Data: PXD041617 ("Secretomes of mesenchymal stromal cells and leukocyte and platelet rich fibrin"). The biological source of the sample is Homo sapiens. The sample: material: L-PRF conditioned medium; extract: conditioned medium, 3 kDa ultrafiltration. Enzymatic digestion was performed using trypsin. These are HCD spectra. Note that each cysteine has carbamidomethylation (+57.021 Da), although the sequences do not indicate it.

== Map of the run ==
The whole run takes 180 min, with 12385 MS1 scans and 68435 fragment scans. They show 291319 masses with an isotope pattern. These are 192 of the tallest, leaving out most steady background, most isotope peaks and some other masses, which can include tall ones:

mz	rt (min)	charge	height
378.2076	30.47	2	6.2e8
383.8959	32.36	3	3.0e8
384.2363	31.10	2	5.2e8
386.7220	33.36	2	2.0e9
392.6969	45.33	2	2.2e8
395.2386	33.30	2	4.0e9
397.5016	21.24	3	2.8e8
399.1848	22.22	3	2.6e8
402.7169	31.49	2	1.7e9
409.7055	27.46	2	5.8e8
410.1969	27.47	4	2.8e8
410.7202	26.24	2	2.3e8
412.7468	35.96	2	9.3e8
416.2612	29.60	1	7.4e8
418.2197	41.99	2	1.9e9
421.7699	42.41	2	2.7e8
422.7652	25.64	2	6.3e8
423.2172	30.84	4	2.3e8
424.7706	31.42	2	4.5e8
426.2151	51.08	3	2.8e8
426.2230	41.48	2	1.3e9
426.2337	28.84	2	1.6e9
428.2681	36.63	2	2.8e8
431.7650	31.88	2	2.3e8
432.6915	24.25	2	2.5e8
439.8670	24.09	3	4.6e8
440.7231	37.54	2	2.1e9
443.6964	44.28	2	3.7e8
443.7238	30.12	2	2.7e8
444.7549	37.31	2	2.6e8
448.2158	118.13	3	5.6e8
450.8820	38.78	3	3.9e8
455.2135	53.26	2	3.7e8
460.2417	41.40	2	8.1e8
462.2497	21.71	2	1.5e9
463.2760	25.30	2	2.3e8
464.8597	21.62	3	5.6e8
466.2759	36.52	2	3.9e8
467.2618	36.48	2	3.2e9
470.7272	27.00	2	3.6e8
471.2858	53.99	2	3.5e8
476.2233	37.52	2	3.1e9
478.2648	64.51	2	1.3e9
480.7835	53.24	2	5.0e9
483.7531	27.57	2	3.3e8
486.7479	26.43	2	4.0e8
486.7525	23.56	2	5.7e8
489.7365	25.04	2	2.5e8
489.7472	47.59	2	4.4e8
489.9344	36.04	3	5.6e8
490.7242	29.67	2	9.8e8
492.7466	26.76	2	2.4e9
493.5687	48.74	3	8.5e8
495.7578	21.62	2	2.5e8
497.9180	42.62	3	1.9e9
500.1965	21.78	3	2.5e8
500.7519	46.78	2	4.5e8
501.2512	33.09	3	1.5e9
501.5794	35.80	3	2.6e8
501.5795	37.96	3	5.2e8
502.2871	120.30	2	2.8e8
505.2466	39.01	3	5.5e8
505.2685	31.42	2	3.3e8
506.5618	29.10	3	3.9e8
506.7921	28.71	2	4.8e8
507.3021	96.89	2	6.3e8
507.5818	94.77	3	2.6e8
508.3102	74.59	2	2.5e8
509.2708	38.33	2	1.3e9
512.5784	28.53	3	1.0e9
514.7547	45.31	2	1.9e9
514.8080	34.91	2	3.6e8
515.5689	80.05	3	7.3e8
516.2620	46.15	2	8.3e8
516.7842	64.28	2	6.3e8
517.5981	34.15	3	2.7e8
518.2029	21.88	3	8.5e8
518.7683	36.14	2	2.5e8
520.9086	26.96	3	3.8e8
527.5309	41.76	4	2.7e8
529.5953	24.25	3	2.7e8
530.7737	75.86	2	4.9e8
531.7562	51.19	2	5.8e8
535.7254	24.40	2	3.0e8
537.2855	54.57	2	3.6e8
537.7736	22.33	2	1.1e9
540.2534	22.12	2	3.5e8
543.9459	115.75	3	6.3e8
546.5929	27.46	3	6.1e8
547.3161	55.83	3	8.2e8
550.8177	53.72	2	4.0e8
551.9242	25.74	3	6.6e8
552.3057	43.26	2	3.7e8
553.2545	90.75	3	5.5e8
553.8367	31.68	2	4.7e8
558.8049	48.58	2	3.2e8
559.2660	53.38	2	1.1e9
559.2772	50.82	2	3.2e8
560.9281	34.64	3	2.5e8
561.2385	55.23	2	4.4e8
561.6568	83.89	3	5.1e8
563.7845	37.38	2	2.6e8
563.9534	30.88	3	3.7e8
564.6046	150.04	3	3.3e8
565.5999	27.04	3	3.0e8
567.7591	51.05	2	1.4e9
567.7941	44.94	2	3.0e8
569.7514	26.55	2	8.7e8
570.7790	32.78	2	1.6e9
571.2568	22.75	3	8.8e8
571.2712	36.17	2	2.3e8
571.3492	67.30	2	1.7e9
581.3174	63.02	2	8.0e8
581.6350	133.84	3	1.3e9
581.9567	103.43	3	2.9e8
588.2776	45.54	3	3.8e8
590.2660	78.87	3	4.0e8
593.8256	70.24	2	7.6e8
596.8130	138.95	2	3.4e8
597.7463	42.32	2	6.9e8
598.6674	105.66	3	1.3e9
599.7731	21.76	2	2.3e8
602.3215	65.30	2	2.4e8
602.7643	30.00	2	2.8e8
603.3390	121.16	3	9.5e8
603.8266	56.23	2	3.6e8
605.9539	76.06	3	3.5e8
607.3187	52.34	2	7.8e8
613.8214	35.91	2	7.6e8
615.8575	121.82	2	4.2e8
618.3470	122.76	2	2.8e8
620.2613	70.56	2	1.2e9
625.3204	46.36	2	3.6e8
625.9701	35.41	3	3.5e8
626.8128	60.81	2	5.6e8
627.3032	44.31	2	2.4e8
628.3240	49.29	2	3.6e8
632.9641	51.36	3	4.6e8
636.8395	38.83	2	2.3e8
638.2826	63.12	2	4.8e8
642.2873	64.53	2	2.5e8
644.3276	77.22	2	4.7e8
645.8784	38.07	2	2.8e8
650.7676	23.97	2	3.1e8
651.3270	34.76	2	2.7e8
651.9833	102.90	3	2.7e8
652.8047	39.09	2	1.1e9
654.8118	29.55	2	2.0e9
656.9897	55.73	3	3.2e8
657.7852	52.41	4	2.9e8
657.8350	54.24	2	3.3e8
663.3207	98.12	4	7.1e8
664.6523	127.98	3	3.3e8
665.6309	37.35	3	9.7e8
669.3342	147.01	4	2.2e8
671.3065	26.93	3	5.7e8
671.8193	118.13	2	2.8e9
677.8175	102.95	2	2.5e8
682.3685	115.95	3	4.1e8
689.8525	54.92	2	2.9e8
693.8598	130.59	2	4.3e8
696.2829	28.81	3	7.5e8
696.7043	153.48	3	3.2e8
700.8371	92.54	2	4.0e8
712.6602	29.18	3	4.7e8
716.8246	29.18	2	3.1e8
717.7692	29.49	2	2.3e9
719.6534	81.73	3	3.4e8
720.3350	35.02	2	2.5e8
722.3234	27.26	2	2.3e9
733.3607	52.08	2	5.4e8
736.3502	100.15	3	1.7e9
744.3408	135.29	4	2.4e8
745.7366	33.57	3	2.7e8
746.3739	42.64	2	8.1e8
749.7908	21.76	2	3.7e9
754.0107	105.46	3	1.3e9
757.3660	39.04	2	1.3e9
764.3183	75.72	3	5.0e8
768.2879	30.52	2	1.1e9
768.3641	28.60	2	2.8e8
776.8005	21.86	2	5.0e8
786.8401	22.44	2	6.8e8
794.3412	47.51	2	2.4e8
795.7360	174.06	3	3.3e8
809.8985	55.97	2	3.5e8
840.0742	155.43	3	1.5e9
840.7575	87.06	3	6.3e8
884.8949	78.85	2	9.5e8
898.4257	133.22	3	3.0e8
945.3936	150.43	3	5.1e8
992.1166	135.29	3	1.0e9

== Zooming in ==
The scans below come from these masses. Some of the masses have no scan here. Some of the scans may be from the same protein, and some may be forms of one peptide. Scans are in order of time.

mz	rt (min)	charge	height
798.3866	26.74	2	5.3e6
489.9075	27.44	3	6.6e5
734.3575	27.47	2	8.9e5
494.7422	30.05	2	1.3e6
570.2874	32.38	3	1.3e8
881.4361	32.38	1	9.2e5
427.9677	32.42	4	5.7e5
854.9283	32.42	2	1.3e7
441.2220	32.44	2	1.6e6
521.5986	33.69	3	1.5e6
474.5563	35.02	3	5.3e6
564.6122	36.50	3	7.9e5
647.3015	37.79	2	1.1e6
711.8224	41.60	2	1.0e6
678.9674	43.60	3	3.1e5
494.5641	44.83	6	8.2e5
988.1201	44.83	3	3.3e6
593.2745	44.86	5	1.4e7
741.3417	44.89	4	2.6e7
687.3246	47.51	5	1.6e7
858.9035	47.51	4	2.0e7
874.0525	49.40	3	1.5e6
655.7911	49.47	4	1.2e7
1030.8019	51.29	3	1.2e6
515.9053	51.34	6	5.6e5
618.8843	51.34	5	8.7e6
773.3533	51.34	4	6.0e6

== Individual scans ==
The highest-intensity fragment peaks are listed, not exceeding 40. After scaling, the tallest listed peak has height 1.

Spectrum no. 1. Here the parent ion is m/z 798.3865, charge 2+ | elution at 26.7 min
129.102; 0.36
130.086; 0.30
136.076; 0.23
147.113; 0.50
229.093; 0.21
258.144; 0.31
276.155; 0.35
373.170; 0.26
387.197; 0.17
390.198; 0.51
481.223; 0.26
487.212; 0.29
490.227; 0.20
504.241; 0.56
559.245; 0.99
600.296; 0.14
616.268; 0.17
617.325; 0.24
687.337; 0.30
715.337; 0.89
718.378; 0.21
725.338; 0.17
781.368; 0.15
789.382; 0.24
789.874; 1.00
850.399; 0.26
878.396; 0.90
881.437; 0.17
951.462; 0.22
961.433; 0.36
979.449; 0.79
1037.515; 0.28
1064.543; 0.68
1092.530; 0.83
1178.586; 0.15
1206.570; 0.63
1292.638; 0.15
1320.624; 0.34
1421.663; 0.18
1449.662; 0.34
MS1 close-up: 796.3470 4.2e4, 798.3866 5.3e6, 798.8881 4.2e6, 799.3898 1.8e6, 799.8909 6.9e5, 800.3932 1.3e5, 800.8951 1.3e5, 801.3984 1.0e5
Ion assignments:
* 129.10 = y(1)-H2O
* 130.09 = y(1)-NH3
* 136.08 = imm Y
* 147.11 = y(1)
* 229.09 = internal NN
* 258.14 = y(2)-H2O
* 276.16 = y(2)
* 373.17 = y(3)-NH3
* 387.20 = b(3)
* 390.20 = y(3)
* 481.22 = b(9)-H2O(2+)
* 487.21 = y(4)-NH3
* 490.23 = b(9)(2+)
* 504.24 = y(4)
* 559.25 = b(5)
* 600.30 = y(5)-NH3
* 616.27 = b(6)
* 617.33 = y(5)
* 687.34 = a(7)
* 715.34 = b(7)
* 718.38 = y(6)
* 725.34 = b(13)(2+)
* 789.38 = prec-H2O(2+)
* 789.87 = prec-NH3(2+)
* 850.40 = a(8)
* 878.40 = b(8)
* 881.44 = y(7)
* 961.43 = b(9)-H2O
* 979.45 = b(9)
* 1037.52 = y(9)
* 1064.54 = a(10)
* 1092.53 = b(10)
* 1178.59 = a(11)
* 1206.57 = b(11)
* 1320.62 = b(12)
* 1421.66 = y(13)-H2O
* 1449.66 = b(13)
Rank 1: RTEGDGVYTLNNEK [99%]

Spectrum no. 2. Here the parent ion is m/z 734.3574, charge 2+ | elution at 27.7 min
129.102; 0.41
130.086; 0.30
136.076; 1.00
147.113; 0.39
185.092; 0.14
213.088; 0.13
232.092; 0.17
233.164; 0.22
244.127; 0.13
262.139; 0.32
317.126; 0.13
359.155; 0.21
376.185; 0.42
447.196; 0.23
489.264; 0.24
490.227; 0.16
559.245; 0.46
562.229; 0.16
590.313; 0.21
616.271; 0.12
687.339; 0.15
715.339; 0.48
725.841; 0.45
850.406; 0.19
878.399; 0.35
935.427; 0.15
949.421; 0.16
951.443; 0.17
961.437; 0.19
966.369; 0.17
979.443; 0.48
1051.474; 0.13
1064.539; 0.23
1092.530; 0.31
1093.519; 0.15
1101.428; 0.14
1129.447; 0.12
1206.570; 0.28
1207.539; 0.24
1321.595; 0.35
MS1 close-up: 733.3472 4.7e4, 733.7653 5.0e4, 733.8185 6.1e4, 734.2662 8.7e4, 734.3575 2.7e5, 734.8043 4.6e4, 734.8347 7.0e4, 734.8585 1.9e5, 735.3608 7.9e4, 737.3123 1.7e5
Ion assignments:
* 129.10 = y(1)-H2O
* 130.09 = y(1)-NH3
* 136.08 = imm Y
* 147.11 = y(1)
* 244.13 = y(2)-H2O
* 262.14 = y(2)
* 359.16 = y(3)-NH3
* 376.19 = y(3)
* 489.26 = y(4)
* 490.23 = b(9)(2+)
* 559.25 = b(5)
* 590.31 = y(5)
* 616.27 = b(6)
* 687.34 = a(7)
* 715.34 = b(7)
* 725.84 = prec-NH3(2+)
* 850.41 = a(8)
* 878.40 = b(8)
* 961.44 = b(9)-H2O
* 979.44 = b(9)
* 1064.54 = a(10)
* 1092.53 = b(10)
* 1206.57 = b(11)
* 1321.60 = b(12)
Rank 1: RTEGDGVYTLNDK [99%]

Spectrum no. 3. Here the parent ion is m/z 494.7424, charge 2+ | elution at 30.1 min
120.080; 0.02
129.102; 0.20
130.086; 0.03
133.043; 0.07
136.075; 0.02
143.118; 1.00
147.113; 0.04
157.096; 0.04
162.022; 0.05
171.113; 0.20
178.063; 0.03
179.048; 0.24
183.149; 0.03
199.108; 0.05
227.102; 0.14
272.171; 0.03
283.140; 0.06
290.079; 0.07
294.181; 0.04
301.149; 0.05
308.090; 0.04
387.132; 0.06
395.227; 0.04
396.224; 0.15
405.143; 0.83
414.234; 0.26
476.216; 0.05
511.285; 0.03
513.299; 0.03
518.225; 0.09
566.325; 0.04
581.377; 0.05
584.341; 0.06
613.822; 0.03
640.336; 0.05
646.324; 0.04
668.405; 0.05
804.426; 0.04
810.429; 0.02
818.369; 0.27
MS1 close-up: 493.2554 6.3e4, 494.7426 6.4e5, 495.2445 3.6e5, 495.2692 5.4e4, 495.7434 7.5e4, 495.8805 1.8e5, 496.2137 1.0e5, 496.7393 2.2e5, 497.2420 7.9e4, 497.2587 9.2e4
Ion assignments:
* 129.10 = internal VG-CO
* 133.04 = imm C(cam)
* 143.12 = a(2)
* 157.10 = internal VG
* 171.11 = b(2)
* 179.05 = y(1)
* 199.11 = internal PE-CO
* 227.10 = internal PE
* 290.08 = y(2)-H2O
* 301.15 = internal GDK
* 308.09 = y(2)
* 387.13 = y(3)-H2O
* 405.14 = y(3)
* 414.23 = internal GDKL
* 518.23 = y(4)
* 566.33 = b(6)-H2O
* 584.34 = b(6)
* 646.32 = y(5)
* 810.43 = b(8)
* 818.37 = y(7)
Rank 1: AVGDKLPEC [99%]

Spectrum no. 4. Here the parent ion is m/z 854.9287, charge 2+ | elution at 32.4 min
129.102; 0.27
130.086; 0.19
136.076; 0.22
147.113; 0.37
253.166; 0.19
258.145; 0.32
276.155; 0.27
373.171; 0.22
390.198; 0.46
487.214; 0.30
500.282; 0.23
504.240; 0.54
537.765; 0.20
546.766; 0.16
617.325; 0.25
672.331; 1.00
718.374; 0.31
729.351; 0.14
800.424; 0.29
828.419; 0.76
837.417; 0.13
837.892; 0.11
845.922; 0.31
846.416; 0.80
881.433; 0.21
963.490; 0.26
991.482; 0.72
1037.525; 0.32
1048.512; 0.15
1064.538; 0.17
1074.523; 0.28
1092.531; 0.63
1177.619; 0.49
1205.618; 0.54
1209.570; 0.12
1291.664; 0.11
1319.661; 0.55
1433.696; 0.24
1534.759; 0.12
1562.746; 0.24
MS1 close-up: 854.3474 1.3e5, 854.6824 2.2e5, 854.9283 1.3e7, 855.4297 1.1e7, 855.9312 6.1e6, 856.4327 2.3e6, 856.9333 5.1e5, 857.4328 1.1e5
Against scan 1, this peptide measures about 113.08 Da heavier. Shared peaks include that scan's y(1), y(2), y(3), y(4), y(5), y(6), y(7) and y(9). Shifted by that mass: scan 1's b(3) to 500.28 (b(4) here), b(5) to 672.33 (b(6) here), b(6) to 729.35 (b(7) here), b(7) to 828.42 (b(8) here), b(8) to 991.48 (b(9) here).
Ion assignments:
* 129.10 = y(1)-H2O
* 130.09 = y(1)-NH3
* 136.08 = imm Y
* 147.11 = y(1)
* 253.17 = b(2)-NH3
* 258.15 = y(2)-H2O
* 276.16 = y(2)
* 373.17 = y(3)-NH3
* 390.20 = y(3)
* 487.21 = y(4)-NH3
* 500.28 = b(4)
* 504.24 = y(4)
* 537.77 = b(10)-H2O(2+)
* 546.77 = b(10)(2+)
* 617.33 = y(5)
* 672.33 = b(6)
* 718.37 = y(6)
* 729.35 = b(7)
* 800.42 = a(8)
* 828.42 = b(8)
* 845.92 = prec-H2O(2+)
* 846.42 = prec-NH3(2+)
* 881.43 = y(7)
* 963.49 = a(9)
* 991.48 = b(9)
* 1037.53 = y(9)
* 1064.54 = a(10)
* 1074.52 = b(10)-H2O
* 1092.53 = b(10)
* 1177.62 = a(11)
* 1205.62 = b(11)
* 1209.57 = y(11)
* 1291.66 = a(12)
* 1319.66 = b(12)
* 1433.70 = b(13)
* 1562.75 = b(14)
Rank 1: LRTEGDGVYTLNNEK [99%]

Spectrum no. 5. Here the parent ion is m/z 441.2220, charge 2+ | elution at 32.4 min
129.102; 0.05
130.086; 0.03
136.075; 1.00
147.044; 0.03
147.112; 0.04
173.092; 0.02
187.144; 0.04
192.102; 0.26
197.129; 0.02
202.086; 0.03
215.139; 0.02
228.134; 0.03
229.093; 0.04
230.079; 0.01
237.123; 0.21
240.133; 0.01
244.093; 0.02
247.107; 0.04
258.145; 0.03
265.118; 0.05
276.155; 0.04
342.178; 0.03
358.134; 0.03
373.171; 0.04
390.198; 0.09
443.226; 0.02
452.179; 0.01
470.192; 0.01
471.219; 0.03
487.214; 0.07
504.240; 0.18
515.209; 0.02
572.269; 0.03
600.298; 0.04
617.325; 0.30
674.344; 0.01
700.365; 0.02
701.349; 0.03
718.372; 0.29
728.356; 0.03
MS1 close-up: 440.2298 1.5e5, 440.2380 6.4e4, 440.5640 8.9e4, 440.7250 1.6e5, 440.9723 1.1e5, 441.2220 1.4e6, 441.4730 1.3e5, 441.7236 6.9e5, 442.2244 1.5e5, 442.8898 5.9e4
Relative to scan 1, this peptide measures about 714.33 Da lighter. The peaks in common include scan 1's y(1), y(2), y(3), y(4), y(5) and y(6). Shifted by that mass: scan 1's b(9) to 265.12 (b(2) here).
Ion assignments:
* 129.10 = y(1)-H2O
* 130.09 = y(1)-NH3
* 136.08 = imm Y
* 147.11 = y(1)
* 187.14 = internal TL-CO
* 197.13 = internal TL-H2O
* 215.14 = internal TL
* 228.13 = internal LN
* 229.09 = internal NN
* 237.12 = a(2)
* 244.09 = internal NE
* 247.11 = b(2)-H2O
* 258.15 = y(2)-H2O
* 265.12 = b(2)
* 276.16 = y(2)
* 342.18 = internal LNN
* 358.13 = internal NNE
* 373.17 = y(3)-NH3
* 390.20 = y(3)
* 443.23 = internal TLNN
* 471.22 = internal LNNE
* 487.21 = y(4)-NH3
* 504.24 = y(4)
* 600.30 = y(5)-NH3
* 617.33 = y(5)
* 700.37 = y(6)-H2O
* 701.35 = y(6)-NH3
* 718.37 = y(6)
Rank 1: YTLNNEK [99%]

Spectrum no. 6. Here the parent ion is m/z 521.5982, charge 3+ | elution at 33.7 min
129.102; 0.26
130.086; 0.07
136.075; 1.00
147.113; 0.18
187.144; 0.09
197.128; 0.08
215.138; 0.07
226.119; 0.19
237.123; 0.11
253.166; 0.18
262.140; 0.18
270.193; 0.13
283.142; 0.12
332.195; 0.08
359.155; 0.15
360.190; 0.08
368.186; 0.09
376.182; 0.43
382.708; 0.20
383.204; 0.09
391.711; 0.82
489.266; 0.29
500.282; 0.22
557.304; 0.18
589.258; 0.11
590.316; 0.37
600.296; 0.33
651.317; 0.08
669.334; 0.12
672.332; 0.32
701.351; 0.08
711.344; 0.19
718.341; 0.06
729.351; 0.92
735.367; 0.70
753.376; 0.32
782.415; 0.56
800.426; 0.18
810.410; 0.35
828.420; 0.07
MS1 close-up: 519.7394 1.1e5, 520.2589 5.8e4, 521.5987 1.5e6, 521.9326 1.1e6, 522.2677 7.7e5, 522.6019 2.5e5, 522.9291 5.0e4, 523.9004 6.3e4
Ion assignments:
* 129.10 = y(1)-H2O
* 130.09 = y(1)-NH3
* 136.08 = imm Y
* 147.11 = y(1)
* 197.13 = internal T(-h2o)L
* 253.17 = b(2)-NH3
* 262.14 = y(2)
* 270.19 = b(2)
* 359.16 = y(3)-NH3
* 360.19 = internal YT(-h2o)L
* 368.19 = y(6)(2+)
* 376.18 = y(3)
* 489.27 = y(4)
* 500.28 = b(4)
* 557.30 = b(5)
* 672.33 = b(6)
* 711.34 = b(7)-H2O
* 718.34 = y(6)-NH3
* 729.35 = b(7)
* 735.37 = y(6)
* 800.43 = a(8)
* 810.41 = b(8)-H2O
* 828.42 = b(8)
Rank 1: LRTEGDGVYT(-h2o)LNDK [35%]; another sequence or form [65%]

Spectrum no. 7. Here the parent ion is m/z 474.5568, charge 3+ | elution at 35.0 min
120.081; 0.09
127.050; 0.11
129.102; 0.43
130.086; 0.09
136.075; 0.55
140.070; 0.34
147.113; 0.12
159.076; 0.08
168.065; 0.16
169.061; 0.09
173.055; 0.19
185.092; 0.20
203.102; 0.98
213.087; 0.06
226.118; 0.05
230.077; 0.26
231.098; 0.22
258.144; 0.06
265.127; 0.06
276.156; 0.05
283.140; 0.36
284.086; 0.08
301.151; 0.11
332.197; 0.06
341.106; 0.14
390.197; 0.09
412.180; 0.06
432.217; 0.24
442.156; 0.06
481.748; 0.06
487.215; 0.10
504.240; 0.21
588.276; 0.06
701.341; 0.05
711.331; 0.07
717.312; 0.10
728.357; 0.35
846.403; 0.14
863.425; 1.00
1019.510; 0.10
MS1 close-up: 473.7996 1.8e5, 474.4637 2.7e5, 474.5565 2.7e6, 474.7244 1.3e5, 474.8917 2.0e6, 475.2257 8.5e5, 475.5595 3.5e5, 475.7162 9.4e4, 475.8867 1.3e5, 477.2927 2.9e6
Against scan 1, the neutral mass is about 174.11 Da lighter. Shared peaks include that scan's y(1), y(2), y(3) and y(4). Moved by the same mass: that scan's y(9) to 863.43 (y(7) here).
Ion assignments:
* 129.10 = y(1)-H2O
* 130.09 = y(1)-NH3
* 136.08 = imm Y
* 147.11 = y(1)
* 173.06 = internal GD
* 203.10 = a(2)
* 213.09 = b(2)-H2O
* 230.08 = internal GDG
* 231.10 = b(2)
* 258.14 = y(2)-H2O
* 276.16 = y(2)
* 390.20 = y(3)
* 432.22 = y(7)(2+)
* 442.16 = b(5)-H2O
* 481.75 = y(8)(2+)
* 487.22 = y(4)-NH3
* 504.24 = y(4)
* 711.33 = prec(2+)
* 846.40 = y(7)-NH3
* 863.43 = y(7)
* 1019.51 = y(9)
Rank 1: TEGDGVYT(-h2o)LNNEK [85%]; another sequence or form [15%]

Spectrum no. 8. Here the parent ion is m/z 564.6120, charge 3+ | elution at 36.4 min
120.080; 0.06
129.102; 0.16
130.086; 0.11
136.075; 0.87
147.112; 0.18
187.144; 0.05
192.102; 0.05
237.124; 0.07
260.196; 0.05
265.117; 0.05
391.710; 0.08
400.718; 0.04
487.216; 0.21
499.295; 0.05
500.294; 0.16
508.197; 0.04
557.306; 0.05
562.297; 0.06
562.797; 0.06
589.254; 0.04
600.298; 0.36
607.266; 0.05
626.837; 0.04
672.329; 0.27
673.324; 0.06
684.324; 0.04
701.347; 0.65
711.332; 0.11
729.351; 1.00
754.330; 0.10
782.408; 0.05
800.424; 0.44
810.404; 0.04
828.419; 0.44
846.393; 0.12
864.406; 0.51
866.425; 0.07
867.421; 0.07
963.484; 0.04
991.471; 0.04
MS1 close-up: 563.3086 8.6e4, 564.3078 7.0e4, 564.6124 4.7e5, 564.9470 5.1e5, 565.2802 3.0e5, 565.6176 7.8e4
Ion assignments:
* 129.10 = y(1)-H2O
* 130.09 = y(1)-NH3
* 136.08 = imm Y
* 147.11 = y(1)
* 237.12 = internal YT-CO
* 265.12 = internal YT
* 487.22 = y(4)
* 557.31 = b(5)
* 600.30 = y(5)
* 672.33 = b(6)
* 684.32 = y(6)-NH3
* 701.35 = y(6)
* 711.33 = b(7)-H2O
* 729.35 = b(7)
* 800.42 = a(8)
* 810.40 = b(8)-H2O
* 828.42 = b(8)
* 846.39 = y(7)-H2O
* 864.41 = y(7)
* 963.48 = y(8)
* 991.47 = b(9)
Rank 1: LRTEGDGVYTLN(-nh3)NEK [35%]; LRTEGDGVYTLNN(-nh3)EK [35%]; another sequence or form [30%]
The fragments leave the site open.

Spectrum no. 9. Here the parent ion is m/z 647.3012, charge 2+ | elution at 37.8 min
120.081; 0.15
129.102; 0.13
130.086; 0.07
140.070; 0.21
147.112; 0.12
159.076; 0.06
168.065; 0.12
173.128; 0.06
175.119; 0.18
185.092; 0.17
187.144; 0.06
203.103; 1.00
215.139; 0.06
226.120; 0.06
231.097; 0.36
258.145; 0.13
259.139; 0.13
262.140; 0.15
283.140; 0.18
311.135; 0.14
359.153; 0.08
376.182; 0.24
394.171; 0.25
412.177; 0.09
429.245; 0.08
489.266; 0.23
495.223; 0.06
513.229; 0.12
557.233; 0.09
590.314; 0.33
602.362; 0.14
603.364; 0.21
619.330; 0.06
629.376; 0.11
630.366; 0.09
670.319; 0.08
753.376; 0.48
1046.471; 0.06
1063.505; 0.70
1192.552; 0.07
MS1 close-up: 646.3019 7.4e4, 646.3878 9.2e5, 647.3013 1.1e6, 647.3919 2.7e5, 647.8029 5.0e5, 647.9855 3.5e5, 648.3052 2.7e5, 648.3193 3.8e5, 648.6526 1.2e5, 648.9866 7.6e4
Relative to scan 2, the neutral mass is about 174.11 Da lighter. The peaks in common include scan 2's y(1), y(2), y(3), y(4) and y(5).
Ion assignments:
* 129.10 = y(1)-H2O
* 130.09 = y(1)-NH3
* 147.11 = y(1)
* 187.14 = internal TL-CO
* 203.10 = a(2)
* 215.14 = internal TL
* 231.10 = b(2)
* 262.14 = y(2)
* 311.14 = internal GD(-h2o)GV
* 359.15 = y(3)-NH3
* 376.18 = y(3)
* 489.27 = y(4)
* 590.31 = y(5)
* 753.38 = y(6)
* 1046.47 = y(10)-NH3
* 1063.51 = y(10)
* 1192.55 = y(11)
Rank 1: TEGD(-h2o)GVYTLNDK [85%]; another sequence or form [15%]

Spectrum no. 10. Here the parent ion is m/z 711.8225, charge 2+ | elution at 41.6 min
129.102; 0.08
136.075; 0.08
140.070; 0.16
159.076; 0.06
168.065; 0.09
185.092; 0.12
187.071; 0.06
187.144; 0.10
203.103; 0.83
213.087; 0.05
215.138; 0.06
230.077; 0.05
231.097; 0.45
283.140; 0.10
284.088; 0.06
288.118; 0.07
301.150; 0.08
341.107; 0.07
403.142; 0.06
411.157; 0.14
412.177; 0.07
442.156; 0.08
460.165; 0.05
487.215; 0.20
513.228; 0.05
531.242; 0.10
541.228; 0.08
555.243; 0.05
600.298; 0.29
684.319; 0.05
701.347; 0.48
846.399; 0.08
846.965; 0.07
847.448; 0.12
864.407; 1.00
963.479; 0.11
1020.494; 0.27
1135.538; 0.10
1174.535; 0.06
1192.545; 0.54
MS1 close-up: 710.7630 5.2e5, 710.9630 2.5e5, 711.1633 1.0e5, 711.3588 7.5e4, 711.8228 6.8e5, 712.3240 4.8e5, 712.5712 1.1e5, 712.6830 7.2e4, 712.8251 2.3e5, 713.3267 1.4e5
Ion assignments:
* 129.10 = y(1)-H2O
* 136.08 = imm Y
* 159.08 = internal EG-CO
* 187.07 = internal EG
* 187.14 = internal TL-CO
* 203.10 = a(2)
* 213.09 = b(2)-H2O
* 215.14 = internal TL
* 230.08 = internal GDG
* 231.10 = b(2)
* 288.12 = b(3)
* 341.11 = internal NN(-nh3)E
* 403.14 = b(4)
* 442.16 = b(5)-H2O
* 460.17 = b(5)
* 487.22 = y(4)
* 541.23 = b(6)-H2O
* 600.30 = y(5)
* 684.32 = y(6)-NH3
* 701.35 = y(6)
* 846.40 = y(7)-H2O
* 864.41 = y(7)
* 963.48 = y(8)
* 1020.49 = y(9)
* 1135.54 = y(10)
* 1174.54 = y(11)-H2O
* 1192.55 = y(11)
Rank 1: TEGDGVYTLNN(-nh3)EK [35%]; TEGDGVYTLN(-nh3)NEK [35%]; another sequence or form [30%]
The fragments leave the site open.

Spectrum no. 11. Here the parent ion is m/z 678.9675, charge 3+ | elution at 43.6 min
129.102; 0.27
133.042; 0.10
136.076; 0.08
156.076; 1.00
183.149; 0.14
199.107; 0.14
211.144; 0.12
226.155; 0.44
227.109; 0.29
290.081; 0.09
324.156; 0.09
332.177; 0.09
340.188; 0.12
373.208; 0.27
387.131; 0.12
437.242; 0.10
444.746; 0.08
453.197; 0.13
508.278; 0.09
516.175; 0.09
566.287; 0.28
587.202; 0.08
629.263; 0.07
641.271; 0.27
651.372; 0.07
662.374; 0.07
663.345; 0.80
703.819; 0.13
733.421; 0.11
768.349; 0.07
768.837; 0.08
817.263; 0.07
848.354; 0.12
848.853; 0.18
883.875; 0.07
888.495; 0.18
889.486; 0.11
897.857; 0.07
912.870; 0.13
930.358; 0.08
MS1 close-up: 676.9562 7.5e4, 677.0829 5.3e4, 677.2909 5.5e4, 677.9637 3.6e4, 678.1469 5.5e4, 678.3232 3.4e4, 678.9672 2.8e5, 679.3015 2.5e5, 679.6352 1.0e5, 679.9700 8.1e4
Ion assignments:
* 133.04 = imm C(cam)
* 156.08 = y(1)
* 183.15 = a(2)
* 211.14 = b(2)
* 226.16 = internal PK
* 290.08 = internal EC
* 324.16 = internal PPE
* 332.18 = y(6)(2+)
* 340.19 = b(3)
* 387.13 = internal PEC
* 437.24 = internal PPEI
* 444.75 = y(8)(2+)
* 508.28 = internal PPEIA
* 516.18 = internal PECE
* 566.29 = y(5)
* 629.26 = b(5)
* 641.27 = y(17)(3+)
* 663.35 = y(6)
* 703.82 = y(13)(2+)
* 768.35 = y(14)(2+)
* 848.35 = b(15)(2+)
* 848.85 = b(15)(2+) 13C
* 888.50 = y(8)
* 912.87 = y(16)(2+)
* 930.36 = b(8)
Rank 1: LPECEADDGCPKPPEIAH [99%]

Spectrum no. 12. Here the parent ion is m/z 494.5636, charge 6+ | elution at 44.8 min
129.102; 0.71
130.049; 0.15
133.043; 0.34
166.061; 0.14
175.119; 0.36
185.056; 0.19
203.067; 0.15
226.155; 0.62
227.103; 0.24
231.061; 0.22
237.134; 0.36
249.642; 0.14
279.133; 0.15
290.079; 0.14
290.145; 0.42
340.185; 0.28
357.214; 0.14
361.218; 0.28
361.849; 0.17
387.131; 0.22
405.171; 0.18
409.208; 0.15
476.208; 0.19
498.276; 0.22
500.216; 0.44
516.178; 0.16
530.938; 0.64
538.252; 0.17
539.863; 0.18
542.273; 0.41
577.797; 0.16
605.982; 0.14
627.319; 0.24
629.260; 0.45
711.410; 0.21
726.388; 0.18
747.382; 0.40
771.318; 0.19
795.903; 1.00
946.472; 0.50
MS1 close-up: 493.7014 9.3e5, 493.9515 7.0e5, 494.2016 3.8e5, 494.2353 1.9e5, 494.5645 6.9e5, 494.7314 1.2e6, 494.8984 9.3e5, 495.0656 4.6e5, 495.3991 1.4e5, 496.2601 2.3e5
Relative to scan 11, the neutral mass is about 927.46 Da heavier. Shared peaks include that scan's b(3) and b(5). Shifted by that mass, divided by the ion's charge: that scan's y(6)(2+) to 795.90 (y(14)(2+) here).
Ion assignments:
* 133.04 = imm C(cam)
* 175.12 = y(1)
* 203.07 = internal DD-CO
* 226.16 = internal PK
* 227.10 = internal PE
* 231.06 = internal DD
* 249.64 = y(4)(2+)
* 290.08 = internal EC
* 340.19 = b(3)
* 361.22 = y(3)
* 361.85 = y(9)(3+)
* 387.13 = internal PEC
* 498.28 = y(4)
* 500.22 = b(4)
* 516.18 = internal PECE
* 530.94 = y(14)(3+)
* 542.27 = y(9)(2+)
* 605.98 = y(16)(3+)
* 627.32 = y(5)
* 629.26 = b(5)
* 726.39 = y(6)
* 747.38 = y(13)(2+)
* 795.90 = y(14)(2+)
* 946.47 = y(8)
Rank 1: LPECEADDGCPKPPEIAHGYVEHSVR [99%]

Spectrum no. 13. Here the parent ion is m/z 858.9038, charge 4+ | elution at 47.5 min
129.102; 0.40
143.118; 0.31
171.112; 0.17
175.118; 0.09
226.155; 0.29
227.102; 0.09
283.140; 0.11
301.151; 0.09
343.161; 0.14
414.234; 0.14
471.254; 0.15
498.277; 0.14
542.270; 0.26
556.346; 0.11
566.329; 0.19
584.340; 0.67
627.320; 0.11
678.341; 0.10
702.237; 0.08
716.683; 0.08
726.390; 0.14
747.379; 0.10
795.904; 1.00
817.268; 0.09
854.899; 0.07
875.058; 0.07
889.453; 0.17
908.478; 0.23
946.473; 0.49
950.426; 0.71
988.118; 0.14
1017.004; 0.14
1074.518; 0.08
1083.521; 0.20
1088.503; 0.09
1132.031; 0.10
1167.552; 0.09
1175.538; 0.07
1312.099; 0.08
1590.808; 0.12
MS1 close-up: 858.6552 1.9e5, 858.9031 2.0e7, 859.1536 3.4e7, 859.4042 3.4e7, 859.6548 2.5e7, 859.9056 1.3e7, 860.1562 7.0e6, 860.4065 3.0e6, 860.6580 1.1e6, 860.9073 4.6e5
Relative to scan 12, this peptide measures about 470.25 Da heavier. Shared peaks include scan 12's y(1), y(4), y(5), y(6), y(8), y(9)(2+), y(13)(2+) and y(14)(2+).
Ion assignments:
* 143.12 = a(2)
* 171.11 = b(2)
* 175.12 = y(1)
* 226.16 = internal PK
* 227.10 = internal PE
* 301.15 = internal GDK
* 343.16 = b(4)
* 414.23 = internal GDKL
* 471.25 = b(5)
* 498.28 = y(4)
* 542.27 = y(9)(2+)
* 556.35 = a(6)
* 566.33 = b(6)-H2O
* 584.34 = b(6)
* 627.32 = y(5)
* 678.34 = y(18)(3+)
* 702.24 = internal PECEAD
* 716.68 = y(19)(3+)
* 726.39 = y(6)
* 747.38 = y(13)(2+)
* 795.90 = y(14)(2+)
* 875.06 = y(23)(3+)
* 889.45 = y(7)
* 908.48 = y(16)(2+)
* 946.47 = y(8)
* 950.43 = y(25)(3+)
* 988.12 = y(26)(3+)
* 1017.00 = y(18)(2+)
* 1074.52 = y(19)(2+)
* 1132.03 = y(20)(2+)
* 1167.55 = y(21)(2+)
* 1175.54 = b(22)(2+)
* 1590.81 = y(14)
Rank 1: AVGDKLPECEADDGCPKPPEIAHGYVEHSVR [99%]

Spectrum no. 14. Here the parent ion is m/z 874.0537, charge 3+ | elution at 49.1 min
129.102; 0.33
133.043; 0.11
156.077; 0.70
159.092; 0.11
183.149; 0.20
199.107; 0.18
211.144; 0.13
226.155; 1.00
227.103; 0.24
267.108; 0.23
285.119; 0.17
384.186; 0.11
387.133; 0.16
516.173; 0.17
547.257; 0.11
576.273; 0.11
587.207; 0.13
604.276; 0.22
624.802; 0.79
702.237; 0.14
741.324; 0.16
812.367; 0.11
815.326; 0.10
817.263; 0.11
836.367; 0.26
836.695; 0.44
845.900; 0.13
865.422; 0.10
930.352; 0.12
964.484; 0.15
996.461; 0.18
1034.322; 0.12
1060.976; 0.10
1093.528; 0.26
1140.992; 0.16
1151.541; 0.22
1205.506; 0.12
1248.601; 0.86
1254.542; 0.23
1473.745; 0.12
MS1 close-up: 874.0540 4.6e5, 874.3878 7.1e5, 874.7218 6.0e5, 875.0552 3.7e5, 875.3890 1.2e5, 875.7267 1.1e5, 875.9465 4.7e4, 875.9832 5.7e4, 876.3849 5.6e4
Relative to scan 12, the neutral mass is about 342.20 Da lighter. Shifted by that mass, divided by the ion's charge: that scan's y(4) to 156.08 (y(1) here), y(5) to 285.12 (y(2) here), y(6) to 384.19 (y(3) here), y(8) to 604.28 (y(5) here), y(13)(2+) to 576.27 (y(10)(2+) here).
Ion assignments:
* 133.04 = imm C(cam)
* 156.08 = y(1)
* 183.15 = a(2)
* 199.11 = internal PE-CO
* 211.14 = b(2)
* 226.16 = internal PK
* 227.10 = internal PE
* 267.11 = y(2)-H2O
* 285.12 = y(2)
* 384.19 = y(3)
* 387.13 = internal PEC
* 516.17 = internal PECE
* 547.26 = y(4)
* 576.27 = y(10)(2+)
* 604.28 = y(5)
* 624.80 = y(11)(2+)
* 702.24 = internal PECEAD
* 741.32 = y(6)
* 812.37 = y(7)
* 815.33 = b(7)
* 845.90 = y(15)(2+)
* 930.35 = b(8)
* 996.46 = y(18)(2+)
* 1060.98 = y(19)(2+)
* 1140.99 = y(20)(2+)
* 1151.54 = y(10)
* 1205.51 = y(21)(2+)
* 1248.60 = y(11)
* 1473.75 = y(13)
Rank 1: LPECEADDGCPKPPEIAHGYVEH [99%]

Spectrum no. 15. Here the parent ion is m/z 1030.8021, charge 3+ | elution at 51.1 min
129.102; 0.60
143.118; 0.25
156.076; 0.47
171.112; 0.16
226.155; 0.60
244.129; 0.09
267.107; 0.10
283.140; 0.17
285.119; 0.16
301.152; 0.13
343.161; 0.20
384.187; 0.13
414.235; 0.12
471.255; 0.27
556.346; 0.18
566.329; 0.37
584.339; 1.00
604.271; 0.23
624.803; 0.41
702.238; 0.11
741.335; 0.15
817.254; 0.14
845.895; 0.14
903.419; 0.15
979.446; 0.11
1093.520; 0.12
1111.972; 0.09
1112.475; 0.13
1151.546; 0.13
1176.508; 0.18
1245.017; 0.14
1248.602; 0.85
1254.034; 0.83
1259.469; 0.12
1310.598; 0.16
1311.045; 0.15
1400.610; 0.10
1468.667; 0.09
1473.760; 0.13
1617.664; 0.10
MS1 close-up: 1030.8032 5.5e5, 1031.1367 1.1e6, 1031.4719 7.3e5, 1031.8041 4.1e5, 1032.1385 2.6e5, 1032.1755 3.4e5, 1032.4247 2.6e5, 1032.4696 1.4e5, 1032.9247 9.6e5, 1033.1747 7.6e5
Relative to scan 13, this peptide measures about 342.20 Da lighter. The peaks in common include that scan's b(2), b(4), b(5) and b(6). Shifted by that mass: that scan's y(4) to 156.08 (y(1) here), y(5) to 285.12 (y(2) here), y(6) to 384.19 (y(3) here), y(8) to 604.27 (y(5) here), y(14) to 1248.60 (y(11) here).
Ion assignments:
* 143.12 = a(2)
* 156.08 = y(1)
* 171.11 = b(2)
* 226.16 = internal PK
* 244.13 = internal DK
* 267.11 = y(2)-H2O
* 285.12 = y(2)
* 301.15 = internal GDK
* 343.16 = b(4)
* 384.19 = y(3)
* 414.24 = internal GDKL
* 471.26 = b(5)
* 556.35 = a(6)
* 566.33 = b(6)-H2O
* 584.34 = b(6)
* 604.27 = y(5)
* 624.80 = y(11)(2+)
* 702.24 = internal PECEAD
* 741.34 = y(6)
* 845.90 = y(15)(2+)
* 903.42 = y(16)(2+)
* 1151.55 = y(10)
* 1245.02 = y(22)-H2O(2+)
* 1248.60 = y(11)
* 1254.03 = y(22)(2+)
* 1400.61 = b(13)
* 1473.76 = y(13)
* 1617.66 = b(15)
Rank 1: AVGDKLPECEADDGCPKPPEIAHGYVEH [99%]

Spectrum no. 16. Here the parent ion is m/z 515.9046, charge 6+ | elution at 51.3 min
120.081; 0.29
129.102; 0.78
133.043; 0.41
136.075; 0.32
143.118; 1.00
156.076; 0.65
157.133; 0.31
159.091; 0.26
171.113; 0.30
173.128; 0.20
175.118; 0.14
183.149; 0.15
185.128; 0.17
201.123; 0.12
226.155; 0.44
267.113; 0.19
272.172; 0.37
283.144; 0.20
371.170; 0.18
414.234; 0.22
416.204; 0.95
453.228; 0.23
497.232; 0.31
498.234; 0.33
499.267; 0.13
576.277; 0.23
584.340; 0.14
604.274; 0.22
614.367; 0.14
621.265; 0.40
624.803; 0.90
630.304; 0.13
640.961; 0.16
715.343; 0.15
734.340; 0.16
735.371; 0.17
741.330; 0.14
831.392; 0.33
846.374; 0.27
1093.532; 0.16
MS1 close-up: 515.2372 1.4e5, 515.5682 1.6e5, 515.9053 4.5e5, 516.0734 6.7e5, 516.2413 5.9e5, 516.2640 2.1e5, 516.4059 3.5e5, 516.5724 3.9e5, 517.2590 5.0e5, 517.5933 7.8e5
Same neutral mass as scan 15, in a different charge state and at about the same time. Shared peaks include that scan's b(2), b(6), y(1), y(5), y(6) and y(11)(2+).
Ion assignments:
* 133.04 = imm C(cam)
* 136.08 = imm Y
* 143.12 = a(2)
* 156.08 = y(1)
* 171.11 = b(2)
* 371.17 = y(6)(2+)
* 414.23 = internal GDKL
* 576.28 = y(10)(2+)
* 584.34 = b(6)
* 604.27 = y(5)
* 624.80 = y(11)(2+)
* 640.96 = y(17)(3+)
* 741.33 = y(6)
Rank 1: AVGDKLPECEADDGCPKPPEIAHGYVEH [90%]

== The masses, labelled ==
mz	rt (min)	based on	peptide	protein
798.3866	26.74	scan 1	RTEGDGVYTLNNEK	HP
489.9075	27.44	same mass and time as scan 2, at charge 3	RTEGDGVYTLNDK	HP (or a close relative)
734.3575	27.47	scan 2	RTEGDGVYTLNDK	HP (or a close relative)
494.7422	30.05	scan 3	AVGDKLPEC	HP (or a close relative)
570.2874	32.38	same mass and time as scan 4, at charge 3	LRTEGDGVYTLNNEK	HP
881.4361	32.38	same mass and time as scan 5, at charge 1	YTLNNEK	HP
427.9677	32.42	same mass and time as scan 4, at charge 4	LRTEGDGVYTLNNEK	HP
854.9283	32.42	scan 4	LRTEGDGVYTLNNEK	HP
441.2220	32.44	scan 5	YTLNNEK	HP
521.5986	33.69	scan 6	LRTEGDGVYT(-h2o)LNDK (only a guess)	HP (or a close relative), if the peptide is right
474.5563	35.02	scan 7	TEGDGVYT(-h2o)LNNEK	HP
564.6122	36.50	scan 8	LRTEGDGVYTLN(-nh3)NEK (only a guess)	HP, if the peptide is right
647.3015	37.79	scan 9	TEGD(-h2o)GVYTLNDK	HP (or a close relative)
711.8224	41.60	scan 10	TEGDGVYTLNN(-nh3)EK (only a guess)	HP, if the peptide is right
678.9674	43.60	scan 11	LPECEADDGCPKPPEIAH	HP
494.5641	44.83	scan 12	LPECEADDGCPKPPEIAHGYVEHSVR	HP
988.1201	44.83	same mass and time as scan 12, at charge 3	LPECEADDGCPKPPEIAHGYVEHSVR	HP
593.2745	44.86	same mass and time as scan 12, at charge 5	LPECEADDGCPKPPEIAHGYVEHSVR	HP
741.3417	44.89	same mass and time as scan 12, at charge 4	LPECEADDGCPKPPEIAHGYVEHSVR	HP
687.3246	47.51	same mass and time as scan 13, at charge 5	AVGDKLPECEADDGCPKPPEIAHGYVEHSVR	HP
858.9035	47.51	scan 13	AVGDKLPECEADDGCPKPPEIAHGYVEHSVR	HP
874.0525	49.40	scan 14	LPECEADDGCPKPPEIAHGYVEH	HP
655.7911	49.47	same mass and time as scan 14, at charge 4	LPECEADDGCPKPPEIAHGYVEH	HP
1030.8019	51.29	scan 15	AVGDKLPECEADDGCPKPPEIAHGYVEH	HP
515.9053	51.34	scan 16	AVGDKLPECEADDGCPKPPEIAHGYVEH	HP
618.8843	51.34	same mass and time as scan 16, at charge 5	AVGDKLPECEADDGCPKPPEIAHGYVEH	HP
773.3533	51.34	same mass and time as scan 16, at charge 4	AVGDKLPECEADDGCPKPPEIAHGYVEH	HP

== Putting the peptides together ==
- Scans 1, 2, 3, 4, 5, 7, 9, 11, 12, 13, 14, 15 and 16: 12 peptides of Haptoglobin (HP, P00738). These scans cover residues 59-71, 78-108 and 117-131 of its 406 residues. 3 of the peptides could also come from a close relative. Scans 6, 8 and 10 may belong here too.